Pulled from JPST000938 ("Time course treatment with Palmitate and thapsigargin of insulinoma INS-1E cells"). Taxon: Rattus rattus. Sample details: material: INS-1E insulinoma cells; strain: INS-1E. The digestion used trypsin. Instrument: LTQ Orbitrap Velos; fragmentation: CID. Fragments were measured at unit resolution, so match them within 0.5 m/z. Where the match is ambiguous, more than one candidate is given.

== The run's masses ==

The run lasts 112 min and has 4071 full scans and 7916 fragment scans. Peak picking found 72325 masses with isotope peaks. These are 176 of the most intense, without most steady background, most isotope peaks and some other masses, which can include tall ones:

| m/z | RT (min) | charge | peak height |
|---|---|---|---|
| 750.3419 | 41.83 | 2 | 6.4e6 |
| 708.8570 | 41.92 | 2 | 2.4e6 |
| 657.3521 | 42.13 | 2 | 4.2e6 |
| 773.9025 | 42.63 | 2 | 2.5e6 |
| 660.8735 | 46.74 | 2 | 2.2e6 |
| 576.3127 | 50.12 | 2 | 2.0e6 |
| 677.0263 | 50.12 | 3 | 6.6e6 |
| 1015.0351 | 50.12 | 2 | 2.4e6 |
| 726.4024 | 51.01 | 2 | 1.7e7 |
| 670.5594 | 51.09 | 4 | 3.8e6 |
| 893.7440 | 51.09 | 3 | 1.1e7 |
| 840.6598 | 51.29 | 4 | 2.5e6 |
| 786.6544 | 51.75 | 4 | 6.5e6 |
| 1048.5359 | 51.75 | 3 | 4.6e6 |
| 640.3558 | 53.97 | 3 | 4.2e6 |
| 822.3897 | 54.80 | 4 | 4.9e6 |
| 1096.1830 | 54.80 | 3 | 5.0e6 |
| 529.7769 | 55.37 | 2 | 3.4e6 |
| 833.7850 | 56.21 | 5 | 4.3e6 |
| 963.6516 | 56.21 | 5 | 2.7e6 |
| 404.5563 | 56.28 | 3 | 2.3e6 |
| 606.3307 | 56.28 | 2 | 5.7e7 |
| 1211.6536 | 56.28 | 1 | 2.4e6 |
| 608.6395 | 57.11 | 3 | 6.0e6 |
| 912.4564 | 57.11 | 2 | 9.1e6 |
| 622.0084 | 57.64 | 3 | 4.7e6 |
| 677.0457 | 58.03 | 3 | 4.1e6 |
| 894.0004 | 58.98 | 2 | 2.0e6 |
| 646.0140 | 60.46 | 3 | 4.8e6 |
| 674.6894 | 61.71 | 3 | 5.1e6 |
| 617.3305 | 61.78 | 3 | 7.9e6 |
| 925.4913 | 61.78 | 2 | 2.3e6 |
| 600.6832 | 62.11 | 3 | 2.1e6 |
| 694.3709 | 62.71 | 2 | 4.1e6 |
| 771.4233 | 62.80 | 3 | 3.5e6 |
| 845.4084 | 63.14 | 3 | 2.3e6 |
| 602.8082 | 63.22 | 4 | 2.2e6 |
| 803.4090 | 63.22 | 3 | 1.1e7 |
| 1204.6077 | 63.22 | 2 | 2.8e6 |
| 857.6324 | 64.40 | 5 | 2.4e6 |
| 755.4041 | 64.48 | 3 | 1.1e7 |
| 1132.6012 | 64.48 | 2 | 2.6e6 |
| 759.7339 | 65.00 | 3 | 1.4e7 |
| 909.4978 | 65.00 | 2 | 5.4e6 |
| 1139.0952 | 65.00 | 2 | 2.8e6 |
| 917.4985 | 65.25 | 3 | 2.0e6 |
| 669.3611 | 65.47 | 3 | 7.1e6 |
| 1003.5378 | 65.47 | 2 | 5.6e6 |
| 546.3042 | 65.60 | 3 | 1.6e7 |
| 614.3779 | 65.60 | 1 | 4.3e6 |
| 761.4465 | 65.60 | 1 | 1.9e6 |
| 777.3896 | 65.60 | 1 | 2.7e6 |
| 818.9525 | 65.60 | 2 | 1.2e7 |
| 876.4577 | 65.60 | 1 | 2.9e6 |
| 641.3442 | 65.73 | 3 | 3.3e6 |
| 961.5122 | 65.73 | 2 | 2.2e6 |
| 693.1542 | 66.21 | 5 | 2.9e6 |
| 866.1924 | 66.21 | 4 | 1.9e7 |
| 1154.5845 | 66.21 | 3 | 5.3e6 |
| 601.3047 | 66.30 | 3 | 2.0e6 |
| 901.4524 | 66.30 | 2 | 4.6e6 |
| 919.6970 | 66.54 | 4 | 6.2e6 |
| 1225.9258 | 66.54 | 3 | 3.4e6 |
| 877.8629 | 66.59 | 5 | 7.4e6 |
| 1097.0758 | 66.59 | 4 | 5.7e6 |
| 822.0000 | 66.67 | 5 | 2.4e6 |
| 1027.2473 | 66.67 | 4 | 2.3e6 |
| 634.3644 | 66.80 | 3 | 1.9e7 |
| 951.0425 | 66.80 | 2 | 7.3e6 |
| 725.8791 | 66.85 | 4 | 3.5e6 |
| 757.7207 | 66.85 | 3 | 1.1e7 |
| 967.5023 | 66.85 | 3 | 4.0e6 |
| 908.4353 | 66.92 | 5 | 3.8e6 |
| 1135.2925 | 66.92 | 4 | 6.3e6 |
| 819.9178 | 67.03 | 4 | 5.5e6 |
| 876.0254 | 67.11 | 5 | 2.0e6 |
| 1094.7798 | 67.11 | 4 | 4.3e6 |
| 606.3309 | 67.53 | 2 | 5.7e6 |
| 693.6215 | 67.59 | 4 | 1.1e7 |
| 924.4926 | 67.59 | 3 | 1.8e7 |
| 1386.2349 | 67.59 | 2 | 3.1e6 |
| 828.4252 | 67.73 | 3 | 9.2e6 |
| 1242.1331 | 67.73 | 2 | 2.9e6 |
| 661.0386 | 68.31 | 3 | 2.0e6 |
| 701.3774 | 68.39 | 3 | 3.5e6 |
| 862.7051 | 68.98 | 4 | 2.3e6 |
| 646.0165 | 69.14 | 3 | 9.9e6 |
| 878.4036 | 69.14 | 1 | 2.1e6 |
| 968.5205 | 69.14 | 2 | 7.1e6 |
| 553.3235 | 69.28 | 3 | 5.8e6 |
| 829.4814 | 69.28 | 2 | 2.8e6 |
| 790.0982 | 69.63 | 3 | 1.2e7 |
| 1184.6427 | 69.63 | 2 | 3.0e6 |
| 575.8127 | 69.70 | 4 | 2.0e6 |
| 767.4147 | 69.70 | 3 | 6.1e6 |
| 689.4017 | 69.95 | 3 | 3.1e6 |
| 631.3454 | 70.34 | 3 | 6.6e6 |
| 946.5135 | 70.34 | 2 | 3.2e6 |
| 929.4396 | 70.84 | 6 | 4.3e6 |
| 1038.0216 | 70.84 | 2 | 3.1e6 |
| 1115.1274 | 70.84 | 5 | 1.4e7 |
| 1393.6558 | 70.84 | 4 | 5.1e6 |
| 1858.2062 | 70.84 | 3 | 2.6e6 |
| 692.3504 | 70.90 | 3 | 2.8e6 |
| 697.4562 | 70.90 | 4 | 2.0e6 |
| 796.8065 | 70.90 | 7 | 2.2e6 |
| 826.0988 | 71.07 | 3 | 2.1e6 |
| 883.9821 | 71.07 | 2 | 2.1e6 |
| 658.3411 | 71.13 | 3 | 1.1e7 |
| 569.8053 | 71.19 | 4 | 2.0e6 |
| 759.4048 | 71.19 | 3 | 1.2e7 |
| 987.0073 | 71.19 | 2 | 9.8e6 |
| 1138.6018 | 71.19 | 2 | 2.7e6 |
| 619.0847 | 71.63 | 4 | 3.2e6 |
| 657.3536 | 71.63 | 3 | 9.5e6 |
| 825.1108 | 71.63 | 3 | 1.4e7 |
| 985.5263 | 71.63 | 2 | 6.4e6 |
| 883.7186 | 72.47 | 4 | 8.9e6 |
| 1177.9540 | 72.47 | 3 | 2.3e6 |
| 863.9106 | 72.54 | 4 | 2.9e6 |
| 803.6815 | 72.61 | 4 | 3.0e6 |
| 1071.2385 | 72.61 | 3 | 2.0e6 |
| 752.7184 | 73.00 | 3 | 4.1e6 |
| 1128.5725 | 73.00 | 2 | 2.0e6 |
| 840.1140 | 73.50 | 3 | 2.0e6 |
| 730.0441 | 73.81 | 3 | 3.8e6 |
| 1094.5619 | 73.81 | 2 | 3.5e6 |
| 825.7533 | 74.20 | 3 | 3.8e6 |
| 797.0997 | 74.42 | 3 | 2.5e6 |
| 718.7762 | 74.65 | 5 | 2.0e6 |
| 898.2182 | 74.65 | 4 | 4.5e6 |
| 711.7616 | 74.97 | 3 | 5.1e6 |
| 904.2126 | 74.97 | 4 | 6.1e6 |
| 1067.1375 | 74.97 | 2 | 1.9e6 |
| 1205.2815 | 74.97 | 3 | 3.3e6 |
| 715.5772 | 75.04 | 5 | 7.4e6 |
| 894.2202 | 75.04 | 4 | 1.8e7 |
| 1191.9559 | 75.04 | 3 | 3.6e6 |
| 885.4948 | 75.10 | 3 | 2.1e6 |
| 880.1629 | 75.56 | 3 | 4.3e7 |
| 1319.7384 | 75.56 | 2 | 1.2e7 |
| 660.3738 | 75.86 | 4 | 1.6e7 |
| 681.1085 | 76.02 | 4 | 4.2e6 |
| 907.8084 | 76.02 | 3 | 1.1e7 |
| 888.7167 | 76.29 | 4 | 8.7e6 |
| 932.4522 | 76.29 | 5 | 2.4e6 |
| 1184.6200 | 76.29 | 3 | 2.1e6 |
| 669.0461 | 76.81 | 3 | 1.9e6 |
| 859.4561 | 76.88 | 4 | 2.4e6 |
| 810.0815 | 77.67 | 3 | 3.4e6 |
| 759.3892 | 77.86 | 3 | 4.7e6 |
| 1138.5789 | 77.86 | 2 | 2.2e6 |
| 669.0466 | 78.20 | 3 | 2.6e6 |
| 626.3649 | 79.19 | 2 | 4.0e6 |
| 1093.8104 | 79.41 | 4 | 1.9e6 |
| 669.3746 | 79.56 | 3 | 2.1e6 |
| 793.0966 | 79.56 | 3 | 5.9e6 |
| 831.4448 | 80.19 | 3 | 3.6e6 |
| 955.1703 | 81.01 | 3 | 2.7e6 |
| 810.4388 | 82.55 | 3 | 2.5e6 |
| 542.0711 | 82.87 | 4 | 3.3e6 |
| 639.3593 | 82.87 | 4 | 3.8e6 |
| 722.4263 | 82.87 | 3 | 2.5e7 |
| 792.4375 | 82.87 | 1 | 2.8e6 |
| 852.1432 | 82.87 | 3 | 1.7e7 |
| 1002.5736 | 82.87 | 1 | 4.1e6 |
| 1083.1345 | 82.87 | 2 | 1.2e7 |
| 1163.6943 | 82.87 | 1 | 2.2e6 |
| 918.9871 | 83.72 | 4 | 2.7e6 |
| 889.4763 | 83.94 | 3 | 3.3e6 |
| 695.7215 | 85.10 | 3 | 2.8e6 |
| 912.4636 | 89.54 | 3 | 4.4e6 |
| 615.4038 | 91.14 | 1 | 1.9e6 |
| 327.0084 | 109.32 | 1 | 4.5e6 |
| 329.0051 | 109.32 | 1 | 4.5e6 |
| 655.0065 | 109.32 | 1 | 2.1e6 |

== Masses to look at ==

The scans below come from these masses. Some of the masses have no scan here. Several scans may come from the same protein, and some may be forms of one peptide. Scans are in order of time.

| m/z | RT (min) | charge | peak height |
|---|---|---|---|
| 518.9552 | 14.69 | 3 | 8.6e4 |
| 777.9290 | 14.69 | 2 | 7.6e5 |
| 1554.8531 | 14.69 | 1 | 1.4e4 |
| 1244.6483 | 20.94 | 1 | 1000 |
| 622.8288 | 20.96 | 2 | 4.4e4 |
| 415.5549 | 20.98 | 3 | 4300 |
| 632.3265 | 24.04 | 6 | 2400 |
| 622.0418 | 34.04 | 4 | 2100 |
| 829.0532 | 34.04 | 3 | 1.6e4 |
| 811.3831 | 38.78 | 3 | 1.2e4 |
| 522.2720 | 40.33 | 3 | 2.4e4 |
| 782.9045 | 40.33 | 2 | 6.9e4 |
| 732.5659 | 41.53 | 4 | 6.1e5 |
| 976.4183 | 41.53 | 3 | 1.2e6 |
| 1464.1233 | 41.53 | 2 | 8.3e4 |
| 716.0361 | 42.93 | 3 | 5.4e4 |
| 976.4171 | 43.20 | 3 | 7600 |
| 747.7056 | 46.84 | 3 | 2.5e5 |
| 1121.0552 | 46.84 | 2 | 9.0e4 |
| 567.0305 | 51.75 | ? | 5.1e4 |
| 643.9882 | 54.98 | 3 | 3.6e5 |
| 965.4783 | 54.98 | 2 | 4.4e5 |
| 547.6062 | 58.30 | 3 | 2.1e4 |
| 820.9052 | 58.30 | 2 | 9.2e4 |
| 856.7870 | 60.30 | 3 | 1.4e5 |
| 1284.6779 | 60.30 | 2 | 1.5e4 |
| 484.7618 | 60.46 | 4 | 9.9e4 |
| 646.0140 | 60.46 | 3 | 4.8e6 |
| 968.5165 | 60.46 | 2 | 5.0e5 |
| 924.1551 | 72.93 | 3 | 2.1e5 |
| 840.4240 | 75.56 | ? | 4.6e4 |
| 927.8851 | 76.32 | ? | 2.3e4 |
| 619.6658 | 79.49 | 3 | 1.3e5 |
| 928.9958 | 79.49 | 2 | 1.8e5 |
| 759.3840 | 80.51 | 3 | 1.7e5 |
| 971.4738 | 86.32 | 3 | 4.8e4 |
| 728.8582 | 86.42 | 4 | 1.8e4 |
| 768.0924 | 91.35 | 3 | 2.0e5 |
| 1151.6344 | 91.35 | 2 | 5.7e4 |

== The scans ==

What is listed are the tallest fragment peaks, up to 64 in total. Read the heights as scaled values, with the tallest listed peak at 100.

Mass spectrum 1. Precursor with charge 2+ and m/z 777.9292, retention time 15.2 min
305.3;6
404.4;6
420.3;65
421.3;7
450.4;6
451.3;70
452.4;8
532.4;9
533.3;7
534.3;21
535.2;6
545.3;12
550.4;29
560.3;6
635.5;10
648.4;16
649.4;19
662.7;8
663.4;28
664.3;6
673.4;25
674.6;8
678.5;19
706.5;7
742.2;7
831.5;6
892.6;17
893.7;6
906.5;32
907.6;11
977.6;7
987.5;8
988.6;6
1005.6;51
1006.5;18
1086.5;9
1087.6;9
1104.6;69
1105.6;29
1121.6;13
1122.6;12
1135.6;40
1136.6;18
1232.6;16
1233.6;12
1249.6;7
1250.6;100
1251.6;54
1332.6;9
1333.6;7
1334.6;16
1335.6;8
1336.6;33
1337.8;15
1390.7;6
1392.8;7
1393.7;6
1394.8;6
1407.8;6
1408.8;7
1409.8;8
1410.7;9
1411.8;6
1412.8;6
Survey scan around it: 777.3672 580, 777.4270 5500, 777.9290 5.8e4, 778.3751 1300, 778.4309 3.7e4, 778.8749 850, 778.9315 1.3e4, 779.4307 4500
Assignments:
  420.3 b1
  421.3 b1 isotope
  451.3 y1
  452.4 y1 isotope
  532.4 y2-H2O
  534.3 b2
  535.2 b2 isotope
  550.4 y2
  635.5 a3
  649.4 y3
  663.4 b3
  664.3 b3 isotope
  892.6 y5
  893.7 y5 isotope
  906.5 b5
  907.6 b5 isotope
  987.5 b6-H2O
  1005.6 b6
  1006.5 b6 isotope
  1086.5 b7-H2O
  1104.6 b7
  1105.6 b7 isotope
  1135.6 y7
  1136.6 y7 isotope
Suggested sequence: [+304.2054]-DNEDQVVK[+304.2054]
Posterior probability: 99%
Protein: 2-hydroxyacyl-CoA lyase 2 (Ilvbl, A6K931, Rattus norvegicus)

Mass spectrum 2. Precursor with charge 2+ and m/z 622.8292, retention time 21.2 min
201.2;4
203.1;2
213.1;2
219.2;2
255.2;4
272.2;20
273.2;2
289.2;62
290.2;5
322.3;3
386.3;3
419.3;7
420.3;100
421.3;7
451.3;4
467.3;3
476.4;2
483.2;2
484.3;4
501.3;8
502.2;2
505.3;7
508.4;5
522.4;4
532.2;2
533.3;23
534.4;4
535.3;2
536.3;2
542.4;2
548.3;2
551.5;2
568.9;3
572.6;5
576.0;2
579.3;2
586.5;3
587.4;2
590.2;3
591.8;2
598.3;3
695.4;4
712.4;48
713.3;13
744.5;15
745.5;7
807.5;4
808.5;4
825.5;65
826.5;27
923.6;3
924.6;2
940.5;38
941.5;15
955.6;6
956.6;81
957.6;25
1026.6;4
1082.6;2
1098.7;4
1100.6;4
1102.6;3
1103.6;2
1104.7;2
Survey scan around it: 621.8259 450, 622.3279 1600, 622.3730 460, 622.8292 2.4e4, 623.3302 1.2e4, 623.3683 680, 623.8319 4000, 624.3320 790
Assignments:
  272.2 y2-NH3
  289.2 y2
  420.3 b1
  421.3 b1 isotope
  483.2 y4-H2O
  484.3 y4-NH3
  501.3 y4
  502.2 y4 isotope
  505.3 a2
  533.3 b2
  534.4 b2 isotope
  598.3 y5-NH3
  695.4 y6-NH3
  712.4 y6
  713.3 y6 isotope
  744.5 b4
  745.5 b4 isotope
  807.5 y7-H2O
  825.5 y7
  826.5 y7 isotope
  956.6 b6
  957.6 b6 isotope
Suggested sequence: [+304.2054]-DLPNPDNR
Posterior probability: 98%
Protein: Transcription factor 20 (Tcf20, A0A8I5YBI4, Rattus norvegicus)

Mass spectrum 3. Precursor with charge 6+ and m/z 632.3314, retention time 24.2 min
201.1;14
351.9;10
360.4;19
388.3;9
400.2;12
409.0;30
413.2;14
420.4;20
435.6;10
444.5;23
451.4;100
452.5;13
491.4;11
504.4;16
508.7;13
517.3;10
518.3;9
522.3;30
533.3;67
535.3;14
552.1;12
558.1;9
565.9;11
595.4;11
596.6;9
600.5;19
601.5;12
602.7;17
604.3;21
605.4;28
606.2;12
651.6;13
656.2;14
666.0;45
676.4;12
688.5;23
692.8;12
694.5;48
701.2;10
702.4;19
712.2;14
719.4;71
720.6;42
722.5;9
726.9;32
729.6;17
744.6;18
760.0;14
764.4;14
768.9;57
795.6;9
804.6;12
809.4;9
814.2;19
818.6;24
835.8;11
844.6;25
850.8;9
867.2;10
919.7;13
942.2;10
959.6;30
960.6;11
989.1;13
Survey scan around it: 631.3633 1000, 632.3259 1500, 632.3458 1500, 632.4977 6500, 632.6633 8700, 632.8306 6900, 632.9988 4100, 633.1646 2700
Assignments:
  409.0 b5++
  420.4 b1
  451.4 y1
  452.5 y1 isotope
  491.4 b2
  504.4 y2-H2O
  522.3 y2
  605.4 b3
  606.2 b3 isotope
  676.4 y4-H2O
  694.5 y4
  702.4 b4-NH3
  719.4 b4
  720.6 b4 isotope
  942.2 y13++
Suggested sequence: [+304.2054]-DANNPAENGDAK[+304.2054]TDQAQK[+304.2054]ADGAGDAK[+304.2054]
Posterior probability: 90%
Protein: Non-histone chromosomal protein HMG-17 (ENSRNOG00000068549, A0A8I6AC51, Rattus norvegicus)

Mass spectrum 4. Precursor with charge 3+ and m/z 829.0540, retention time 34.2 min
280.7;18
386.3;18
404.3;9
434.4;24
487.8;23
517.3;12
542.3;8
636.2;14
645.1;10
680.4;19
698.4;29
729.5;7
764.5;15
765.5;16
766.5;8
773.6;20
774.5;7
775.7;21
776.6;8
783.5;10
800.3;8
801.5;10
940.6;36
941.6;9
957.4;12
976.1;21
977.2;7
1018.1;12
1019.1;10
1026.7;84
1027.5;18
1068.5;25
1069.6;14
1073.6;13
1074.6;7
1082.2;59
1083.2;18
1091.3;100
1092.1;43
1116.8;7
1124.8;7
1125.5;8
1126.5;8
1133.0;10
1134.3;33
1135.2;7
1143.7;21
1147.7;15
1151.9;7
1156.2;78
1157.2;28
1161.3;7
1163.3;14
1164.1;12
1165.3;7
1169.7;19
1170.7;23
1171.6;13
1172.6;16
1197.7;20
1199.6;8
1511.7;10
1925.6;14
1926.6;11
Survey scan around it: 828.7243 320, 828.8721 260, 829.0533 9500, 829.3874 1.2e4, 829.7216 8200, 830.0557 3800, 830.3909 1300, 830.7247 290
Assignments:
  280.7 y4++
  386.3 y3-H2O
  404.3 y3
  434.4 b1
  487.8 y8++
  517.3 b2-H2O
  542.3 y4-H2O
  645.1 y11++
  680.4 b3-H2O
  698.4 b3
  764.5 y13-H2O++
  773.6 y13++
  783.5 a4
  940.6 b5
  941.6 b5 isotope
  957.4 y8-NH3
  976.1 y16++
  1026.7 y17++
  1068.5 b6
  1069.6 b6 isotope
  1156.2 b17++
  1169.7 a7
  1197.7 b7
  1511.7 b10
Suggested sequence: [+304.2054]-ETYIEQEQGENANDRNDR
Posterior probability: 99%
Protein: DIS3 homolog, exosome endoribonuclease and 3'-5' exoribonuclease (Dis3, F7EPZ4, Rattus norvegicus)

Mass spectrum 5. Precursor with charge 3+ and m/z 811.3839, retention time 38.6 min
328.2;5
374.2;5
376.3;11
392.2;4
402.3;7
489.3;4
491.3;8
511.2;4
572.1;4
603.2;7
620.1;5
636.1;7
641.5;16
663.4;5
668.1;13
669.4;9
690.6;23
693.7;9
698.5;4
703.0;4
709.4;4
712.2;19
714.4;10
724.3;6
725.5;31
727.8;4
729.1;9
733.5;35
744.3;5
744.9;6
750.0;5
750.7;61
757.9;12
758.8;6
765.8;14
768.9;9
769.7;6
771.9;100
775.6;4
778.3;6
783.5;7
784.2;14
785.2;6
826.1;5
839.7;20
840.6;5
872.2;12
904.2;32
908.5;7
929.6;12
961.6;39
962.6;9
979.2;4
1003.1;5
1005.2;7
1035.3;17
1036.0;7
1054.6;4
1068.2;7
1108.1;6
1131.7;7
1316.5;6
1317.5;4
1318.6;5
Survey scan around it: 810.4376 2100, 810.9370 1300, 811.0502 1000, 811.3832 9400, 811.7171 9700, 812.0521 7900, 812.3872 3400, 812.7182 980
Assignments:
  376.3 b1
  489.3 b2
  511.2 y4
  641.5 b11+++
  668.1 b6++
  690.6 b12+++
  725.5 b7++
  733.5 b13+++
  771.9 b14+++
  839.7 b9++
  904.2 b10++
  961.6 b11++
  1035.3 b12++
Suggested sequence: [+304.2054]-ALK[+304.2054]M[+15.9949]HEDEVEDM[+15.9949]EDT
Posterior probability: 99%
Protein: Probable JmjC domain-containing histone demethylation protein 2C (Jmjd1c, A0A8I5ZN85, Rattus norvegicus)

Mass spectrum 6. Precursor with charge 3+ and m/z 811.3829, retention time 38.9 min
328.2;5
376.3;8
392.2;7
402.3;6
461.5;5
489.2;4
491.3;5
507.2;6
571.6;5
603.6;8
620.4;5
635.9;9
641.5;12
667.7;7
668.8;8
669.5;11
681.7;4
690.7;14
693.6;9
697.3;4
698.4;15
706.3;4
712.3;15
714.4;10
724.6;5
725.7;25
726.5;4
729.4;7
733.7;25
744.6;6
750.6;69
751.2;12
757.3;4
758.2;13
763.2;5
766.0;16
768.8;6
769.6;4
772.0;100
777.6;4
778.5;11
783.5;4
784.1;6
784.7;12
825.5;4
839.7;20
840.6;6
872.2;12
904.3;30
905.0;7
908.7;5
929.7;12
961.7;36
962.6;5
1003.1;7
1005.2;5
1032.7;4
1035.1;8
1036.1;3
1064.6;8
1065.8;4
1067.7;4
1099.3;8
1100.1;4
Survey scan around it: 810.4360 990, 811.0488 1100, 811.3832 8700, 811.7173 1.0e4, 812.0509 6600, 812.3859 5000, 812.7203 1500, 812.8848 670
Same precursor as scan 5 and at about the same time. The peaks in common include scan 5's b9++, b10++, b11++, b11+++, b12++, b12+++, b13+++ and b14+++.
Assignments:
  376.3 b1
  489.2 b2
  603.6 b5++
  641.5 b11+++
  690.7 b12+++
  725.7 b7++
  733.7 b13+++
  772.0 b14+++
  839.7 b9++
  904.3 b10++
  961.7 b11++
  1035.1 b12++
Suggested sequence: [+304.2054]-ALK[+304.2054]M[+15.9949]HEDEVEDM[+15.9949]EDT
Posterior probability: 99%
Protein: Probable JmjC domain-containing histone demethylation protein 2C (Jmjd1c, A0A8I5ZN85, Rattus norvegicus)

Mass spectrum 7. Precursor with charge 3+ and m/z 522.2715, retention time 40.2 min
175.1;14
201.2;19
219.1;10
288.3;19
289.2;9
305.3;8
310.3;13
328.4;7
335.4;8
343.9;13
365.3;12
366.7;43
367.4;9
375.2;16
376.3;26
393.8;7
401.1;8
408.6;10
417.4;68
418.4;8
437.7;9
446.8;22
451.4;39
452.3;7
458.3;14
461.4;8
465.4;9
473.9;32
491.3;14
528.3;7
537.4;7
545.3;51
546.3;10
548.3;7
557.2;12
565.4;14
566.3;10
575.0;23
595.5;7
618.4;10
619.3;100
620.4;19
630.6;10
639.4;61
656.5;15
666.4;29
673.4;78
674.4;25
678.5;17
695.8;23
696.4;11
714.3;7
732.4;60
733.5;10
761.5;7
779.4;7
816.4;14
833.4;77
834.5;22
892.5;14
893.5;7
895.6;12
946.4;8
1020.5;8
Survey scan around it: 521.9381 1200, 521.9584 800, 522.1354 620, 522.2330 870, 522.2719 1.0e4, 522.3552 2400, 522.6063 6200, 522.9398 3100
Assignments:
  175.1 y1
  288.3 y2
  328.4 y5-H2O++
  376.3 b1
  417.4 y3 or y6++
  446.8 b5++
  473.9 y7++
  491.3 b2
  528.3 y4-NH3
  545.3 y4
  546.3 y4 isotope
  575.0 b7++
  595.5 y9++
  619.3 b3
  620.4 b3 isotope
  630.6 b8-H2O++
  639.4 b8++
  673.4 y5
  674.4 y5 isotope
  732.4 b4
  733.5 b4 isotope
  816.4 y6-NH3
  833.4 y6
  834.5 y6 isotope
  892.5 b5
  893.5 b5 isotope
  946.4 y7
  1020.5 b6
Suggested sequence: [+304.2054]-ADQLC[+57.0215]QQELR
Posterior probability: 99%
Protein: Peripherin (Prph, P21807, Rattus norvegicus)

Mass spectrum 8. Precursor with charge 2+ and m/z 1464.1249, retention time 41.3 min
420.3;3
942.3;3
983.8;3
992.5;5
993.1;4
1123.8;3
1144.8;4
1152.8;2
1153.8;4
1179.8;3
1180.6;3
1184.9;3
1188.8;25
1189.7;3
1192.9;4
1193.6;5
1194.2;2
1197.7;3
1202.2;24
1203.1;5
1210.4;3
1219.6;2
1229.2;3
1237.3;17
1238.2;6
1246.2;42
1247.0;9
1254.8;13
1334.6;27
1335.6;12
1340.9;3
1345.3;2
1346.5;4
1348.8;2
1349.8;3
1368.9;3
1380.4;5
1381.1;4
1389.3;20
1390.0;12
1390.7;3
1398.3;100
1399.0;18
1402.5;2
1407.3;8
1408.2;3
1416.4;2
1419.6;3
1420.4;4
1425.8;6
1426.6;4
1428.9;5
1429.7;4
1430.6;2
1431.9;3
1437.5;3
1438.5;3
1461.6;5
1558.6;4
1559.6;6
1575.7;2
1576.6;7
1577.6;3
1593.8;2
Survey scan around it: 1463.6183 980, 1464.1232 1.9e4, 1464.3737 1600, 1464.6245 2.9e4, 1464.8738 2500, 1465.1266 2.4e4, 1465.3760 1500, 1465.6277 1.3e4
Assignments:
  420.3 b1
  1202.2 b19++
  1219.6 b9
  1254.8 y22++
  1334.6 b10
  1335.6 b10 isotope
  1389.3 b22-H2O++
  1398.3 b22++
  1419.6 y12-H2O
  1437.5 y12
  1575.7 y13-H2O
  1576.6 y13-NH3
  1577.6 y13-NH3 isotope
  1593.8 y13
Suggested sequence: [+304.2054]-DYSGSQGGYDRYSGGNYRDNYDN
Posterior probability: 90%
Protein: RNA-binding protein 3 (Rbm3, Q925G0, Rattus norvegicus)

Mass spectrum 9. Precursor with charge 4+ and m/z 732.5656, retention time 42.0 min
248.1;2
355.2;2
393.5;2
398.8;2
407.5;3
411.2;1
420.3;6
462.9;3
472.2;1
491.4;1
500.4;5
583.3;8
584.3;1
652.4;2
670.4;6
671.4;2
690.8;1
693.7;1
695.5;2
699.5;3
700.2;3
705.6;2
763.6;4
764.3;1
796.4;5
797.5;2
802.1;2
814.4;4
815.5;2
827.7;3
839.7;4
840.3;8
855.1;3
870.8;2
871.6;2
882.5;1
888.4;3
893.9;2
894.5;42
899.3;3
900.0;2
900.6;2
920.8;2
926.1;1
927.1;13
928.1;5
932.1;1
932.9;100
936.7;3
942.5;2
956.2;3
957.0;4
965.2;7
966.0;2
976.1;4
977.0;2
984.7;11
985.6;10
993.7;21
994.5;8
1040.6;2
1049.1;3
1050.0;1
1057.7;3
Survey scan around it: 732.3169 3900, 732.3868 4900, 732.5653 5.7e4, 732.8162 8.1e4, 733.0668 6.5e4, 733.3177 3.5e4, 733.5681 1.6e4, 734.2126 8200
Assignments:
  420.3 b1
  583.3 b2
  584.3 b2 isotope
  670.4 b3
  671.4 b3 isotope
  796.4 y6
  814.4 b5
  815.5 b5 isotope
  855.1 y14++
  894.5 b21+++
  932.9 b22+++
  942.5 b6
  984.7 b16++ or y17-H2O++
  993.7 y17++
Suggested sequence: [+304.2054]-DYSGSQGGYDRYSGGNYRDNYDN
Posterior probability: 99%
Protein: RNA-binding protein 3 (Rbm3, Q925G0, Rattus norvegicus)

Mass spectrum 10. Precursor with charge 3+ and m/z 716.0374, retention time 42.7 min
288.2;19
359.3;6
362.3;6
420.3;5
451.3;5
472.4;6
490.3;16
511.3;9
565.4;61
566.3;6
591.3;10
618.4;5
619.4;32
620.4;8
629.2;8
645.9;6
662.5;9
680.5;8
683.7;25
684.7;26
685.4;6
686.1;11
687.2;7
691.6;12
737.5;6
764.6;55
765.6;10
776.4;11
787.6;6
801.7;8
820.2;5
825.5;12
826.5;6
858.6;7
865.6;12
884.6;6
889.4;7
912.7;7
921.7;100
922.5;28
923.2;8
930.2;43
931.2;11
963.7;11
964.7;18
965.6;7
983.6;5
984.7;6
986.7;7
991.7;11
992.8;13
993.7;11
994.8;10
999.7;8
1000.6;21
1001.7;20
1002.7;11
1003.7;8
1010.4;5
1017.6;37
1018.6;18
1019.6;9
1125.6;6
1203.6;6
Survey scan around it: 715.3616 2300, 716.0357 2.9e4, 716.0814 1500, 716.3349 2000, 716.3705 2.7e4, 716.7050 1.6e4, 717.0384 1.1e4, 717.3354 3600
Compared with scan 7, this peptide measures about 581.30 Da heavier. Shared peaks include scan 7's y2. Shifted by that mass, divided by the ion's charge: that scan's b5++ to 737.5 (b11++ here), b7++ to 865.6 (b13++ here), b8++ to 930.2 (b14++ here), y7++ to 764.6 (y13++ here).
Assignments:
  288.2 y2
  362.3 b1
  490.3 b2
  565.4 b8++
  591.3 a3
  619.4 b3
  680.5 y11++
  686.1 b10++
  737.5 b11++
  764.6 y13++
  776.4 y6
  787.6 b5
  865.6 b13++
  889.4 y7
  930.2 b14++
  1017.6 y8
  1018.6 y8 isotope
  1203.6 y10
Suggested sequence: [+304.2054]-GQEPARADQLCQQELR
Posterior probability: 99%
Protein: Peripherin (Prph, P21807, Rattus norvegicus)

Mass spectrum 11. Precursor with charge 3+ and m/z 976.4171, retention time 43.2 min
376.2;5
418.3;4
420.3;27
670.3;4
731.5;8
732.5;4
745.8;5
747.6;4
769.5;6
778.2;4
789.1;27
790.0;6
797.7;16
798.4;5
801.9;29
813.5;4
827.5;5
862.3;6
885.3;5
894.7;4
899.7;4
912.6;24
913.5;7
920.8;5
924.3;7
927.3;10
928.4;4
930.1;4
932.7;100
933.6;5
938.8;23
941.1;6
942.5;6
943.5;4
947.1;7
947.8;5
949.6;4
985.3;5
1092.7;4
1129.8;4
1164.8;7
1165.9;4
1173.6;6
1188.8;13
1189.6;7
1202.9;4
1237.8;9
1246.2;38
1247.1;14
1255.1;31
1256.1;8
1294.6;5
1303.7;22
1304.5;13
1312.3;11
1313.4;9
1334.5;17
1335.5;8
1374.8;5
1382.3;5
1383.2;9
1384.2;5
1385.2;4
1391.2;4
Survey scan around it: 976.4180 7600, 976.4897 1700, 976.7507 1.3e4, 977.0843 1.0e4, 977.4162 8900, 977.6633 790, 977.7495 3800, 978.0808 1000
Same neutral mass as scan 9, in a different charge state. The peaks in common include scan 9's b1, b3, b6 and b22+++.
Assignments:
  420.3 b1
  670.3 b3
  745.8 b11++
  797.7 y13++
  801.9 b19+++
  827.5 b12++
  899.7 b14++
  932.7 b22+++
  942.5 b6
  1334.5 b10
  1335.5 b10 isotope
Suggested sequence: [+304.2054]-DYSGSQGGYDRYSGGNYRDNYDN
Posterior probability: 90%
Protein: RNA-binding protein 3 (Rbm3, Q925G0, Rattus norvegicus)

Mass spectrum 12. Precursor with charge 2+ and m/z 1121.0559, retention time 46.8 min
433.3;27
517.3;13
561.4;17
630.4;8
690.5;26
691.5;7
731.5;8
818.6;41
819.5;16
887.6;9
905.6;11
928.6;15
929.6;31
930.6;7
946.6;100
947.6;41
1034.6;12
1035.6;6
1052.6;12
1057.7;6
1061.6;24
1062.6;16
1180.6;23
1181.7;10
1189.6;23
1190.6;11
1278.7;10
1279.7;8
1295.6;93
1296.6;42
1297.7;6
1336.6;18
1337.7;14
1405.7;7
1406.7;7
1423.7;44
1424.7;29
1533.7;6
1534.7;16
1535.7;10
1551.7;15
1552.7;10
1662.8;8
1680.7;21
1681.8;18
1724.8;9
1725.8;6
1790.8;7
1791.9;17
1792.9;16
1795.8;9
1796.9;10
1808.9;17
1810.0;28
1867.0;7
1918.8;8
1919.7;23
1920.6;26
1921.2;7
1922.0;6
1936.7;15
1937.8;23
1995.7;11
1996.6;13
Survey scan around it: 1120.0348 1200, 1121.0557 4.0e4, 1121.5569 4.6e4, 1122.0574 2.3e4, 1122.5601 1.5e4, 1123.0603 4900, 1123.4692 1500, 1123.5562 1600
Assignments:
  433.3 b1
  517.3 y5
  561.4 b2
  630.4 y6
  690.5 b3
  691.5 b3 isotope
  731.5 y7
  818.6 y8 or b4
  887.6 b5-H2O
  905.6 b5
  928.6 y9-H2O
  929.6 y9-NH3
  930.6 y9-NH3 isotope
  946.6 y9
  947.6 y9 isotope
  1034.6 b6-H2O
  1052.6 b6
  1061.6 y10
  1062.6 y10 isotope
  1180.6 b7
  1181.7 b7 isotope
  1189.6 y11
  1190.6 y11 isotope
  1278.7 b8-NH3
  1279.7 b8-NH3 isotope
  1295.6 b8
  1296.6 b8 isotope
  1336.6 y12
  1337.7 y12 isotope
  1423.7 y13
  1424.7 y13 isotope
  1533.7 y14-H2O
  1534.7 y14-NH3
  1535.7 y14-NH3 isotope
  1551.7 y14
  1552.7 y14 isotope
  1662.8 y15-H2O
  1680.7 y15
  1681.8 y15 isotope
  1724.8 b12
  1725.8 b12 isotope
  1790.8 y16-H2O
  1791.9 y16-NH3
  1792.9 y16-NH3 isotope
  1795.8 b13
  1796.9 b13 isotope
  1808.9 y16
  1867.0 b14
Suggested sequence: [+304.2054]-QQEQSFQDQSTLAAEAR
Posterior probability: 99%
Protein: tRNA-splicing endonuclease subunit Sen34 (Tsen34, A0ABK0L8H2, Rattus norvegicus)

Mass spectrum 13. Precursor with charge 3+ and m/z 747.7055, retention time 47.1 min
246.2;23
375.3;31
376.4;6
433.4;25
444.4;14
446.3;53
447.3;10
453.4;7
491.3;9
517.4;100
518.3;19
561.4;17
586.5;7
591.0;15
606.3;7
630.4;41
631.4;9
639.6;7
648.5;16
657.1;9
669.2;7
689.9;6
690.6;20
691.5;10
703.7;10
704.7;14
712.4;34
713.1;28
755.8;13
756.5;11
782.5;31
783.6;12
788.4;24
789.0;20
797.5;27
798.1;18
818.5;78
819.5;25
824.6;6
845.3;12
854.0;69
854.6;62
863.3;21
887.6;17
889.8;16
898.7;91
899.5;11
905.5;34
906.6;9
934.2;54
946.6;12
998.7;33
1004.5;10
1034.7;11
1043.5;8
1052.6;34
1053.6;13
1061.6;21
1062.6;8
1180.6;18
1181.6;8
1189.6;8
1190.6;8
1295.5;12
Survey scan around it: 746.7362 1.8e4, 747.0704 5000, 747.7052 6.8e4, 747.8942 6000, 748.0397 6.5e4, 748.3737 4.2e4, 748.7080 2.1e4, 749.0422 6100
The same neutral mass as scan 12, at another charge and at about the same time. The peaks in common include that scan's b3, b6, b7, y5, y6, y9, y10 and y11.
Assignments:
  246.2 y2
  375.3 y3
  376.4 y3 isotope
  433.4 b1
  446.3 y4
  447.3 y4 isotope
  453.4 b5++
  517.4 y5
  518.3 y5 isotope
  561.4 b2
  586.5 y11-H2O++
  591.0 b7++
  630.4 y6
  631.4 y6 isotope
  639.6 b8-H2O++
  648.5 b8++
  669.2 y12++
  690.6 b3
  691.5 b3 isotope
  712.4 y13++ or b9++
  755.8 b10++
  797.5 b11-H2O++
  818.5 y8 or b4
  854.0 b12-H2O++
  863.3 b12++
  887.6 b5-H2O
  898.7 b13++
  934.2 b14++
  946.6 y9
  998.7 b15++
  1052.6 b6
  1053.6 b6 isotope
  1061.6 y10
  1062.6 y10 isotope
  1180.6 b7
  1181.6 b7 isotope
  1189.6 y11
Suggested sequence: [+304.2054]-QQEQSFQDQSTLAAEAR
Posterior probability: 99%
Protein: tRNA-splicing endonuclease subunit Sen34 (Tsen34, A0ABK0L8H2, Rattus norvegicus)

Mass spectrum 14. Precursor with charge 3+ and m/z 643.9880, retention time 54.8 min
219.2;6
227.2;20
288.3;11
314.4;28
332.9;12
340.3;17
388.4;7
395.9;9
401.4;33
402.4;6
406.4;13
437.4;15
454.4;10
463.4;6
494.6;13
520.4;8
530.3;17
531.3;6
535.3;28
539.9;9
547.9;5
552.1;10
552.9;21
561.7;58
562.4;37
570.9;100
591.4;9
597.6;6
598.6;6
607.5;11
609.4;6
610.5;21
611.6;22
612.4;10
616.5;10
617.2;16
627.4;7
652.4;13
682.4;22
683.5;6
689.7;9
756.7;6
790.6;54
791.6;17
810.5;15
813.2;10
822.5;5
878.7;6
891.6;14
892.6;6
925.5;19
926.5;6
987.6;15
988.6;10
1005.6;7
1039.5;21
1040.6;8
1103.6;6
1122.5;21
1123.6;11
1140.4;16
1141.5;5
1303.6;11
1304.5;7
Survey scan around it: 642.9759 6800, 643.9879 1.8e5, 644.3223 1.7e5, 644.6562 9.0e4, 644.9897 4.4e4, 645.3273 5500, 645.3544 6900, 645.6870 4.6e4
Assignments:
  288.3 y2
  314.4 y5++
  395.9 y6++
  401.4 y3
  402.4 y3 isotope
  406.4 b1
  437.4 y7-H2O++
  463.4 b5++
  494.6 y8-H2O++
  520.4 b6++
  530.3 y4
  531.3 y4 isotope
  535.3 b2
  552.1 y9-H2O++
  561.7 b7-H2O++
  570.9 b7++
  609.4 y5-H2O
  627.4 y5
  652.4 b8++
  682.4 b3
  683.5 b3 isotope
  790.6 y6
  791.6 y6 isotope
  810.5 b4
  878.7 b12++
  891.6 y7
  892.6 y7 isotope
  925.5 b5
  926.5 b5 isotope
  987.6 y8-H2O
  988.6 y8-H2O isotope
  1005.6 y8
  1039.5 b6
  1040.6 b6 isotope
  1103.6 y9-NH3
  1140.4 b7
  1141.5 b7 isotope
  1303.6 b8
  1304.5 b8 isotope
Suggested sequence: [+304.2054]-TEM[+15.9949]QDNTYPEILR
Posterior probability: 99%
Protein: ATP-dependent RNA helicase DHX15 (Dhx15, A0A8I5ZT94, Rattus norvegicus)

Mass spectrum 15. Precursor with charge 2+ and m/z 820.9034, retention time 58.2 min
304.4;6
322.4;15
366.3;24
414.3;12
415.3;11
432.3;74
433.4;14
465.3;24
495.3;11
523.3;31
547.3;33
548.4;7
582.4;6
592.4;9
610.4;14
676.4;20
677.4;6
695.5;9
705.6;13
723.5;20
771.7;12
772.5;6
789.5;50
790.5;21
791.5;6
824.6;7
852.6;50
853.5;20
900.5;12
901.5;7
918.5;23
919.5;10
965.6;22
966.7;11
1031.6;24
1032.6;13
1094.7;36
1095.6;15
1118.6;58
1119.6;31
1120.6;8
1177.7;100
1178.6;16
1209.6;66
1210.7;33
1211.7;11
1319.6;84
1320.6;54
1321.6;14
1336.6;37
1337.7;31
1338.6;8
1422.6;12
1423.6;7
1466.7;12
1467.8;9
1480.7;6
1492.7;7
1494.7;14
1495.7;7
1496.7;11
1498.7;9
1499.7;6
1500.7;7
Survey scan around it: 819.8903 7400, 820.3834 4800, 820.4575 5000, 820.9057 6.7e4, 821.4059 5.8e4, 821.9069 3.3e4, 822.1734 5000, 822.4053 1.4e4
Assignments:
  304.4 y2
  414.3 y3-H2O
  432.3 y3
  433.4 y3 isotope
  495.3 a1
  523.3 b1
  547.3 y4
  548.4 y4 isotope
  582.4 a2
  592.4 b2-H2O
  610.4 b2
  676.4 y5
  677.4 y5 isotope
  695.5 a3
  705.6 b3-H2O
  723.5 b3
  789.5 y6
  790.5 y6 isotope
  824.6 a4
  852.6 b4
  853.5 b4 isotope
  900.5 y7-H2O
  918.5 y7
  919.5 y7 isotope
  965.6 b5
  966.7 b5 isotope
  1031.6 y8
  1032.6 y8 isotope
  1094.7 b6
  1095.6 b6 isotope
  1118.6 y9
  1119.6 y9 isotope
  1209.6 b7
  1210.7 b7 isotope
  1466.7 b9
  1467.8 b9 isotope
Suggested sequence: [+304.2054]-W[+31.9898]SLELEDQER
Posterior probability: 90%
Protein: Nuclear pore glycoprotein p62 (Nup62, P17955, Rattus norvegicus)

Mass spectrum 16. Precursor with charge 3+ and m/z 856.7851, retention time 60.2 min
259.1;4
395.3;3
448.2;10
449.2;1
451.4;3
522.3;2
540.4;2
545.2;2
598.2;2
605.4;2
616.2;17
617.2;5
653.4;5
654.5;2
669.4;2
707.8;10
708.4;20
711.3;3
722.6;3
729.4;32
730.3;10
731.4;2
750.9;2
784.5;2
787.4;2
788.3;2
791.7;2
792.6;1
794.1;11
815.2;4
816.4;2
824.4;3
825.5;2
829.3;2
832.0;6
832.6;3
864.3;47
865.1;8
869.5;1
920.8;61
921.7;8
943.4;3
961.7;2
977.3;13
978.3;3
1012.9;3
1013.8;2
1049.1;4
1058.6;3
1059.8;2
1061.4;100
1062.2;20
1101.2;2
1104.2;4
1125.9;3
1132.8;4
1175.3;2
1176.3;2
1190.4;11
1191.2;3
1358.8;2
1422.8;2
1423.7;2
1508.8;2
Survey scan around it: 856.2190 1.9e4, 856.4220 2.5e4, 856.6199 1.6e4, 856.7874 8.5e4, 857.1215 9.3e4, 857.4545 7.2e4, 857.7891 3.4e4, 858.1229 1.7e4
Assignments:
  448.2 b3
  449.2 b3 isotope
  451.4 y1
  545.2 b4
  598.2 b5-H2O
  616.2 b5
  617.2 b5 isotope
  669.4 y3
  707.8 y14+++
  711.3 b6-H2O
  722.6 y7++
  729.4 b6
  730.3 b6 isotope
  794.1 y16+++
  824.4 b7-H2O
  864.3 y10++
  920.8 y11++
  977.3 y12++
  1012.9 y13++
  1061.4 y14++
  1125.9 y15++
  1190.4 y16++
Suggested sequence: [+42.0106]-M[+15.9949]EEPALLPGENIK[+304.2054]DM[+15.9949]AK[+304.2054]
Posterior probability: 99%
Protein: Phosphatidylinositol-3,5-bisphosphate 3-phosphatase MTMR2 (Mtmr2, A6JN73, Rattus norvegicus)

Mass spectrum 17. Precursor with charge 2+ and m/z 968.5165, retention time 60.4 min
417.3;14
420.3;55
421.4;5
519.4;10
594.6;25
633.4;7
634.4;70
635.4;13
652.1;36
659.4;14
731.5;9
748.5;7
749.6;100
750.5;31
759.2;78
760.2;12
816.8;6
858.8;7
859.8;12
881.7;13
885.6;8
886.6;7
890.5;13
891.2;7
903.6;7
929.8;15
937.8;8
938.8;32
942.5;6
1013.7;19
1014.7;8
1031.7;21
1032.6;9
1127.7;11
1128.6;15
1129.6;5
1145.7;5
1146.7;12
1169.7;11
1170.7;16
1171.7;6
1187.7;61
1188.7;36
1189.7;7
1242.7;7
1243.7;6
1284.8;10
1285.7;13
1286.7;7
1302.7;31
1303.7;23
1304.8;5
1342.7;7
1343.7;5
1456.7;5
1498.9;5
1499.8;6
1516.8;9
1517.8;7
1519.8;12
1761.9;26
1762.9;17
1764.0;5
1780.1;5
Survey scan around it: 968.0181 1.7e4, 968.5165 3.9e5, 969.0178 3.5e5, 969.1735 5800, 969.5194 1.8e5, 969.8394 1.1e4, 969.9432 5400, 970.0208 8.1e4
Assignments:
  417.3 y3
  420.3 b1
  421.4 b1 isotope
  519.4 b2
  594.6 y10++
  634.4 b3
  635.4 b3 isotope
  652.1 y11++
  659.4 y5
  731.5 b4-H2O
  749.6 b4
  750.5 b4 isotope
  759.2 y13++
  881.7 b13++
  885.6 y7-NH3
  903.6 b6-H2O
  1169.7 y10-H2O
  1170.7 y10-NH3
  1171.7 y10-NH3 isotope
  1187.7 y10
  1188.7 y10 isotope
  1284.8 y11-H2O
  1285.7 y11-NH3
  1286.7 y11-NH3 isotope
  1302.7 y11
  1303.7 y11 isotope
  1498.9 y13-H2O
  1499.8 y13-NH3
  1516.8 y13
  1517.8 y13 isotope
  1519.8 b11
  1761.9 b13
  1762.9 b13 isotope
Suggested sequence: [+304.2054]-DVDDATLSRLELER
Posterior probability: 99%
Protein: Peripherin (Prph, P21807, Rattus norvegicus)

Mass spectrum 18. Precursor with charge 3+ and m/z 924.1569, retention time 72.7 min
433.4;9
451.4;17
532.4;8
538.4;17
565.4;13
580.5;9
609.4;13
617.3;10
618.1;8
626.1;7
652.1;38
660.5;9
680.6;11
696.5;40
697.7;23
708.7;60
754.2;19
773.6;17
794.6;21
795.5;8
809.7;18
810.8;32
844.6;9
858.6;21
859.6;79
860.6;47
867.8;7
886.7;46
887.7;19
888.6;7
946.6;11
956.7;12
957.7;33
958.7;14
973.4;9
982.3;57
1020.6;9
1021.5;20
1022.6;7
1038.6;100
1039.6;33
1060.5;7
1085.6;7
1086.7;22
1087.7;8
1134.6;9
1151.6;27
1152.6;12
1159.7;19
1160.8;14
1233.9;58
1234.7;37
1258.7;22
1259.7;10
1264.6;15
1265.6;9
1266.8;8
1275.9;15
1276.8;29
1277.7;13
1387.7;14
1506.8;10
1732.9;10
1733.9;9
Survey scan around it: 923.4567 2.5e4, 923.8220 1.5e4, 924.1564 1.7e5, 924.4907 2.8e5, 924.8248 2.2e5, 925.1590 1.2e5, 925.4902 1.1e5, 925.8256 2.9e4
Assignments:
  433.4 b1
  451.4 y1
  532.4 b2
  565.4 y2
  660.5 b3
  680.6 y3
  754.2 b10++
  773.6 b4
  794.6 y4
  795.5 y4 isotope
  810.8 b11++
  886.7 b5
  887.7 b5 isotope
  957.7 b6
  958.7 b6 isotope
  1020.6 y6-H2O
  1021.5 y6-NH3
  1022.6 y6-NH3 isotope
  1038.6 y6
  1039.6 y6 isotope
  1086.7 b7
  1087.7 b7 isotope
  1134.6 y7-NH3
  1151.6 y7
  1152.6 y7 isotope
  1233.9 b8
  1234.7 b8 isotope
  1506.8 b10
  1732.9 b12
  1733.9 b12 isotope
Suggested sequence: [+304.2054]-QVQLLAEM[+15.9949]C[+57.0215]ILIDENDNK[+304.2054]
Posterior probability: 99%
Protein: Isopentenyl-diphosphate Delta-isomerase 1 (Idi1, O35760, Rattus norvegicus)

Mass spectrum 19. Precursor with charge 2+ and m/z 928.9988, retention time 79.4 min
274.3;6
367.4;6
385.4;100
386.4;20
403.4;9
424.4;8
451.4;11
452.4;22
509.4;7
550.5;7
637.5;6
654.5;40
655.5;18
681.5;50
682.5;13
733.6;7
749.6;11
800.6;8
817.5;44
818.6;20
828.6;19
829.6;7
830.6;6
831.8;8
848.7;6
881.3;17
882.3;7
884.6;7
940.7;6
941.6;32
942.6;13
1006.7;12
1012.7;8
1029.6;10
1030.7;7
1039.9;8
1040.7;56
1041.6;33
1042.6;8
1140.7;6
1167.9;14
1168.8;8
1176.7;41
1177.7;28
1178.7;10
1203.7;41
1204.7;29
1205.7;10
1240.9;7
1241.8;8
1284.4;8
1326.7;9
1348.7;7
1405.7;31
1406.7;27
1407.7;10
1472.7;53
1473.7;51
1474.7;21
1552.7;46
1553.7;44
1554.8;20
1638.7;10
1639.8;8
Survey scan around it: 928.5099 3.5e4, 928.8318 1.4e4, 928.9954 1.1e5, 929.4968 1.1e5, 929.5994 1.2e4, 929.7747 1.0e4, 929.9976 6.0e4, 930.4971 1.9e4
Assignments:
  367.4 y3-H2O
  385.4 y3
  386.4 y3 isotope
  424.4 a1
  452.4 b1
  509.4 b2
  654.5 y6
  655.5 y6 isotope
  681.5 b4
  682.5 b4 isotope
  817.5 y7
  818.6 y7 isotope
  828.6 b5
  829.6 b5 isotope
  941.6 b6
  942.6 b6 isotope
  1029.6 y9
  1030.7 y9 isotope
  1040.7 b7
  1041.6 b7 isotope
  1176.7 y10
  1177.7 y10 isotope
  1203.7 b8
  1204.7 b8 isotope
  1348.7 y12
  1405.7 y13
  1406.7 y13 isotope
  1472.7 b11
  1473.7 b11 isotope
Suggested sequence: [+304.2054]-FGGDFLVYPGDPLR
Posterior probability: 99%
Protein: tRNA-splicing endonuclease subunit Sen34 (Tsen34, A0ABK0L8H2, Rattus norvegicus)

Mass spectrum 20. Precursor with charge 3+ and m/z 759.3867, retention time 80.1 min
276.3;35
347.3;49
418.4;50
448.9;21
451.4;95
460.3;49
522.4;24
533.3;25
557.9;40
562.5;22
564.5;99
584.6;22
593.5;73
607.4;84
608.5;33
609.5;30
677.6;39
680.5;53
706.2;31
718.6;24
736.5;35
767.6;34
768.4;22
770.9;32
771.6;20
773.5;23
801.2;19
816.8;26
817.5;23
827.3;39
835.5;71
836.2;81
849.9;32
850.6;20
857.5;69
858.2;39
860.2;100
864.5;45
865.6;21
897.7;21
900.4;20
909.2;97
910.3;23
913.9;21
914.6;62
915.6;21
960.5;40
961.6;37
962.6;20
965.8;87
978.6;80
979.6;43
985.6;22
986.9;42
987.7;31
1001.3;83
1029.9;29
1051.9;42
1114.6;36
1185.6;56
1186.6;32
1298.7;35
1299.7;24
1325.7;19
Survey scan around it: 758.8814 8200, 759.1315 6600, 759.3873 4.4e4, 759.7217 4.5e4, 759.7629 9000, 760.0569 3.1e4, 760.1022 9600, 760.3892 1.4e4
Assignments:
  276.3 y2
  347.3 y3
  418.4 b1
  460.3 y4
  533.3 b2
  584.6 b8-H2O++
  593.5 b8++
  607.4 y5
  608.5 y5 isotope
  680.5 b3
  718.6 y6-H2O
  736.5 y6
  767.6 b4
  770.9 b11++
  835.5 b12++
  864.5 y7
  865.6 y7 isotope
  909.2 b13++
  914.6 b5
  915.6 b5 isotope
  965.8 b14++
  978.6 y8
  979.6 y8 isotope
  985.6 b6
  1001.3 b15++
  1051.9 b16++
  1114.6 b7
  1185.6 b8
  1186.6 b8 isotope
  1298.7 b9
  1299.7 b9 isotope
Suggested sequence: [+304.2054]-LDFSM[+15.9949]AEALNQEFLATR
Posterior probability: 99%
Protein: Peripherin (Prph, P21807, Rattus norvegicus)

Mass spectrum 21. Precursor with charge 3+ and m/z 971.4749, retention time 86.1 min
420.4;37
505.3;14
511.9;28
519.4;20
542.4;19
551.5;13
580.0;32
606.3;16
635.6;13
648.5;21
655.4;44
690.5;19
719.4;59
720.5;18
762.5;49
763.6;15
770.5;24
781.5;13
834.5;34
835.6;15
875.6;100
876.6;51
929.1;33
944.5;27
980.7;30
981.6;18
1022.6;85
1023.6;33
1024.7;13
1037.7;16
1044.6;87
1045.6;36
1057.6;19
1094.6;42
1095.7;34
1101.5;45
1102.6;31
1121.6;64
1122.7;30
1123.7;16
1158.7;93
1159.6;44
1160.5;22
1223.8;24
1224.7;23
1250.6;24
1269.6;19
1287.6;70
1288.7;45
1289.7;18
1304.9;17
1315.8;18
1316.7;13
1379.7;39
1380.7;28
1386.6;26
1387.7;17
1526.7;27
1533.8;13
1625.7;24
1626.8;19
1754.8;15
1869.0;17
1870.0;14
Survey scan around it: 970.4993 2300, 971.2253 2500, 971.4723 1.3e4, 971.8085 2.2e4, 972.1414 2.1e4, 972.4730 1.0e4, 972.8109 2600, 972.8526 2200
Assignments:
  420.4 b1
  511.9 b6++ or y13+++
  519.4 b2
  551.5 y9++
  580.0 y10++
  606.3 y4
  648.5 b3
  690.5 b9++
  719.4 y5
  720.5 y5 isotope
  762.5 b4
  763.6 b4 isotope
  834.5 y6
  835.6 y6 isotope
  875.6 b5
  876.6 b5 isotope
  1022.6 b6
  1023.6 b6 isotope
  1044.6 y8
  1045.6 y8 isotope
  1101.5 y9
  1102.6 y9 isotope
  1121.6 b7
  1122.7 b7 isotope
  1158.7 y10
  1159.6 y10 isotope
  1250.6 b8
  1287.6 y11
  1288.7 y11 isotope
  1379.7 b9
  1380.7 b9 isotope
  1386.6 y12
  1387.7 y12 isotope
  1526.7 b10
  1533.8 y13
  1754.8 b12
  1869.0 b14
  1870.0 b14 isotope
Suggested sequence: [+304.2054]-DVENIM[+15.9949]VEEFVEGGPLDLFM[+15.9949]HR
Posterior probability: 99%
Protein: Tyrosine-protein kinase (Jak1, A6JRN2, Rattus norvegicus)

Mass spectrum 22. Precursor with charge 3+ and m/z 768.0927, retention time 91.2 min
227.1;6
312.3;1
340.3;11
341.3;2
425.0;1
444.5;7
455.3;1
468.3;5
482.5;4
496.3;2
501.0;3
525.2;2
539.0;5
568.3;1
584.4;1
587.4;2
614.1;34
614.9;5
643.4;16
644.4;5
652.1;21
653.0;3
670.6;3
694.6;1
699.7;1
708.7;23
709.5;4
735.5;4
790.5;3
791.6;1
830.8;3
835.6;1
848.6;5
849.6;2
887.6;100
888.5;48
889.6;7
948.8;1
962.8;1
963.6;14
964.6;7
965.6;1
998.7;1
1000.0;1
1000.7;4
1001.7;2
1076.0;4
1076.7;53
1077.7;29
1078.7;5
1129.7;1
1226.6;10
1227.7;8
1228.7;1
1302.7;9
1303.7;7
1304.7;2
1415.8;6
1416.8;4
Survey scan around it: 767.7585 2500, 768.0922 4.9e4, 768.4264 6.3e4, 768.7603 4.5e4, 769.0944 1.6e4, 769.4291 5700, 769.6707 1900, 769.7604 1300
Assignments:
  444.5 y7++
  468.3 b1
  501.0 y8++
  525.2 b2
  587.4 b8++
  614.1 y10++
  643.4 y5
  644.4 y5 isotope
  652.1 b9++
  670.6 y11++
  708.7 b10++
  735.5 b4
  790.5 y6
  791.6 y6 isotope
  848.6 b5
  849.6 b5 isotope
  887.6 y7
  888.5 y7 isotope
  963.6 b6
  964.6 b6 isotope
  1000.7 y8
  1001.7 y8 isotope
  1076.7 b7
  1077.7 b7 isotope
  1129.7 y9
  1226.6 y10
  1227.7 y10 isotope
  1302.7 b9
  1303.7 b9 isotope
  1415.8 b10
  1416.8 b10 isotope
Suggested sequence: [+304.2054]-YGPLLDLPELPFPELER
Posterior probability: 99%
Protein: Remodeling and spacing factor 1 (Rsf1, D3ZGQ8, Rattus norvegicus)

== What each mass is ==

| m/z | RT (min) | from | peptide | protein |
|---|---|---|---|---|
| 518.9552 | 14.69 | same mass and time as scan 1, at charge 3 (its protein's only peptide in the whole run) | [+304.2054]-DNEDQVVK[+304.2054] | Ilvbl (rests on one peptide) |
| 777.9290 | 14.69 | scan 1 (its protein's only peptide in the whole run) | [+304.2054]-DNEDQVVK[+304.2054] | Ilvbl (rests on one peptide) |
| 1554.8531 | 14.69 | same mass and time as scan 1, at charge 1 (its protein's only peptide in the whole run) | [+304.2054]-DNEDQVVK[+304.2054] | Ilvbl (rests on one peptide) |
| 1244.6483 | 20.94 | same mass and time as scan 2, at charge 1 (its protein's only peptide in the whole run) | [+304.2054]-DLPNPDNR | Tcf20 (rests on one peptide) |
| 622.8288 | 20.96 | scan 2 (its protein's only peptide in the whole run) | [+304.2054]-DLPNPDNR | Tcf20 (rests on one peptide) |
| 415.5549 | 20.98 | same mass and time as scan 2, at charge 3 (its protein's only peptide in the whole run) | [+304.2054]-DLPNPDNR | Tcf20 (rests on one peptide) |
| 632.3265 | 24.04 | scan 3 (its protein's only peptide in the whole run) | [+304.2054]-DANNPAENGDAK[+304.2054]TDQAQK[+304.2054]ADGAGDAK[+304.2054] | Non-histone chromosomal protein HMG-17 (A0A8I6AC51) (rests on one peptide) |
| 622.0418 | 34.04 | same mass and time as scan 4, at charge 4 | [+304.2054]-ETYIEQEQGENANDRNDR | Dis3 |
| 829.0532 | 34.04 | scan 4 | [+304.2054]-ETYIEQEQGENANDRNDR | Dis3 |
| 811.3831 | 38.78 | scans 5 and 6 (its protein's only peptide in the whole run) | [+304.2054]-ALK[+304.2054]M[+15.9949]HEDEVEDM[+15.9949]EDT | Jmjd1c (rests on one peptide) |
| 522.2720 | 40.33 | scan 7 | [+304.2054]-ADQLC[+57.0215]QQELR | Prph |
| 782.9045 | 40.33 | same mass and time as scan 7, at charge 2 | [+304.2054]-ADQLC[+57.0215]QQELR | Prph |
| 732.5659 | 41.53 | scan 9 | [+304.2054]-DYSGSQGGYDRYSGGNYRDNYDN | Rbm3 |
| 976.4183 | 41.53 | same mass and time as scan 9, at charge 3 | [+304.2054]-DYSGSQGGYDRYSGGNYRDNYDN | Rbm3 |
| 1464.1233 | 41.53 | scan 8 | [+304.2054]-DYSGSQGGYDRYSGGNYRDNYDN | Rbm3 |
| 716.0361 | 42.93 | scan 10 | [+304.2054]-GQEPARADQLCQQELR | Prph |
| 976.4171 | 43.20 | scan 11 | [+304.2054]-DYSGSQGGYDRYSGGNYRDNYDN | Rbm3 |
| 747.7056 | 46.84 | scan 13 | [+304.2054]-QQEQSFQDQSTLAAEAR | Tsen34 |
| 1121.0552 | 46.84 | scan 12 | [+304.2054]-QQEQSFQDQSTLAAEAR | Tsen34 |
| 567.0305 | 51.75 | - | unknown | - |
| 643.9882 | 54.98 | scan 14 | [+304.2054]-TEM[+15.9949]QDNTYPEILR | Dhx15 |
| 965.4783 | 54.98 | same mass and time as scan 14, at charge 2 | [+304.2054]-TEM[+15.9949]QDNTYPEILR | Dhx15 |
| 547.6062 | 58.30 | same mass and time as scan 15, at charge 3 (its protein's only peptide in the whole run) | [+304.2054]-W[+31.9898]SLELEDQER | Nup62 (rests on one peptide) |
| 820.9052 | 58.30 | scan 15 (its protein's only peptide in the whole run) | [+304.2054]-W[+31.9898]SLELEDQER | Nup62 (rests on one peptide) |
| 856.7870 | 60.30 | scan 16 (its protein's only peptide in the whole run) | [+42.0106]-M[+15.9949]EEPALLPGENIK[+304.2054]DM[+15.9949]AK[+304.2054] | Mtmr2 (rests on one peptide) |
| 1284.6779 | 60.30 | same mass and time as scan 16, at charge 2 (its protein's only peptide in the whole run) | [+42.0106]-M[+15.9949]EEPALLPGENIK[+304.2054]DM[+15.9949]AK[+304.2054] | Mtmr2 (rests on one peptide) |
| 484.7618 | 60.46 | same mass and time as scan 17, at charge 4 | [+304.2054]-DVDDATLSRLELER | Prph |
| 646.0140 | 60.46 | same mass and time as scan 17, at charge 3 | [+304.2054]-DVDDATLSRLELER | Prph |
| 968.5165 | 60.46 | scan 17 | [+304.2054]-DVDDATLSRLELER | Prph |
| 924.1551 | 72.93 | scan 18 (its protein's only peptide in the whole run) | [+304.2054]-QVQLLAEM[+15.9949]C[+57.0215]ILIDENDNK[+304.2054] | Idi1 (rests on one peptide) |
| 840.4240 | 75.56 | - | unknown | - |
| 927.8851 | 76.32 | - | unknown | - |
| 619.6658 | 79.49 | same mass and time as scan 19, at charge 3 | [+304.2054]-FGGDFLVYPGDPLR | Tsen34 |
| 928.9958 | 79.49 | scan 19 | [+304.2054]-FGGDFLVYPGDPLR | Tsen34 |
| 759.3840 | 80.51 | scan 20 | [+304.2054]-LDFSM[+15.9949]AEALNQEFLATR | Prph |
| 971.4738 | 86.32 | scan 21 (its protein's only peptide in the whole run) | [+304.2054]-DVENIM[+15.9949]VEEFVEGGPLDLFM[+15.9949]HR | Jak1 (rests on one peptide) |
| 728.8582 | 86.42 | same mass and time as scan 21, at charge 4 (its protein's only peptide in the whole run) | [+304.2054]-DVENIM[+15.9949]VEEFVEGGPLDLFM[+15.9949]HR | Jak1 (rests on one peptide) |
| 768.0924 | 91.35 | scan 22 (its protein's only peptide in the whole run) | [+304.2054]-YGPLLDLPELPFPELER | Rsf1 (rests on one peptide) |
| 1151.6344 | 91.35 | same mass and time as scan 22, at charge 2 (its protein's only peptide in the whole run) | [+304.2054]-YGPLLDLPELPFPELER | Rsf1 (rests on one peptide) |

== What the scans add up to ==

- Scans 7, 10, 17 and 20: 4 peptides of Peripherin (Prph, P21807, Rattus norvegicus). These scans cover residues 75-91, 131-146 and 200-213 of its 468 residues.
- Scans 12, 13 and 19: 2 peptides of tRNA-splicing endonuclease subunit Sen34 (Tsen34, A0ABK0L8H2, Rattus norvegicus). These scans cover residues 106-122 and 259-272 of its 329 residues.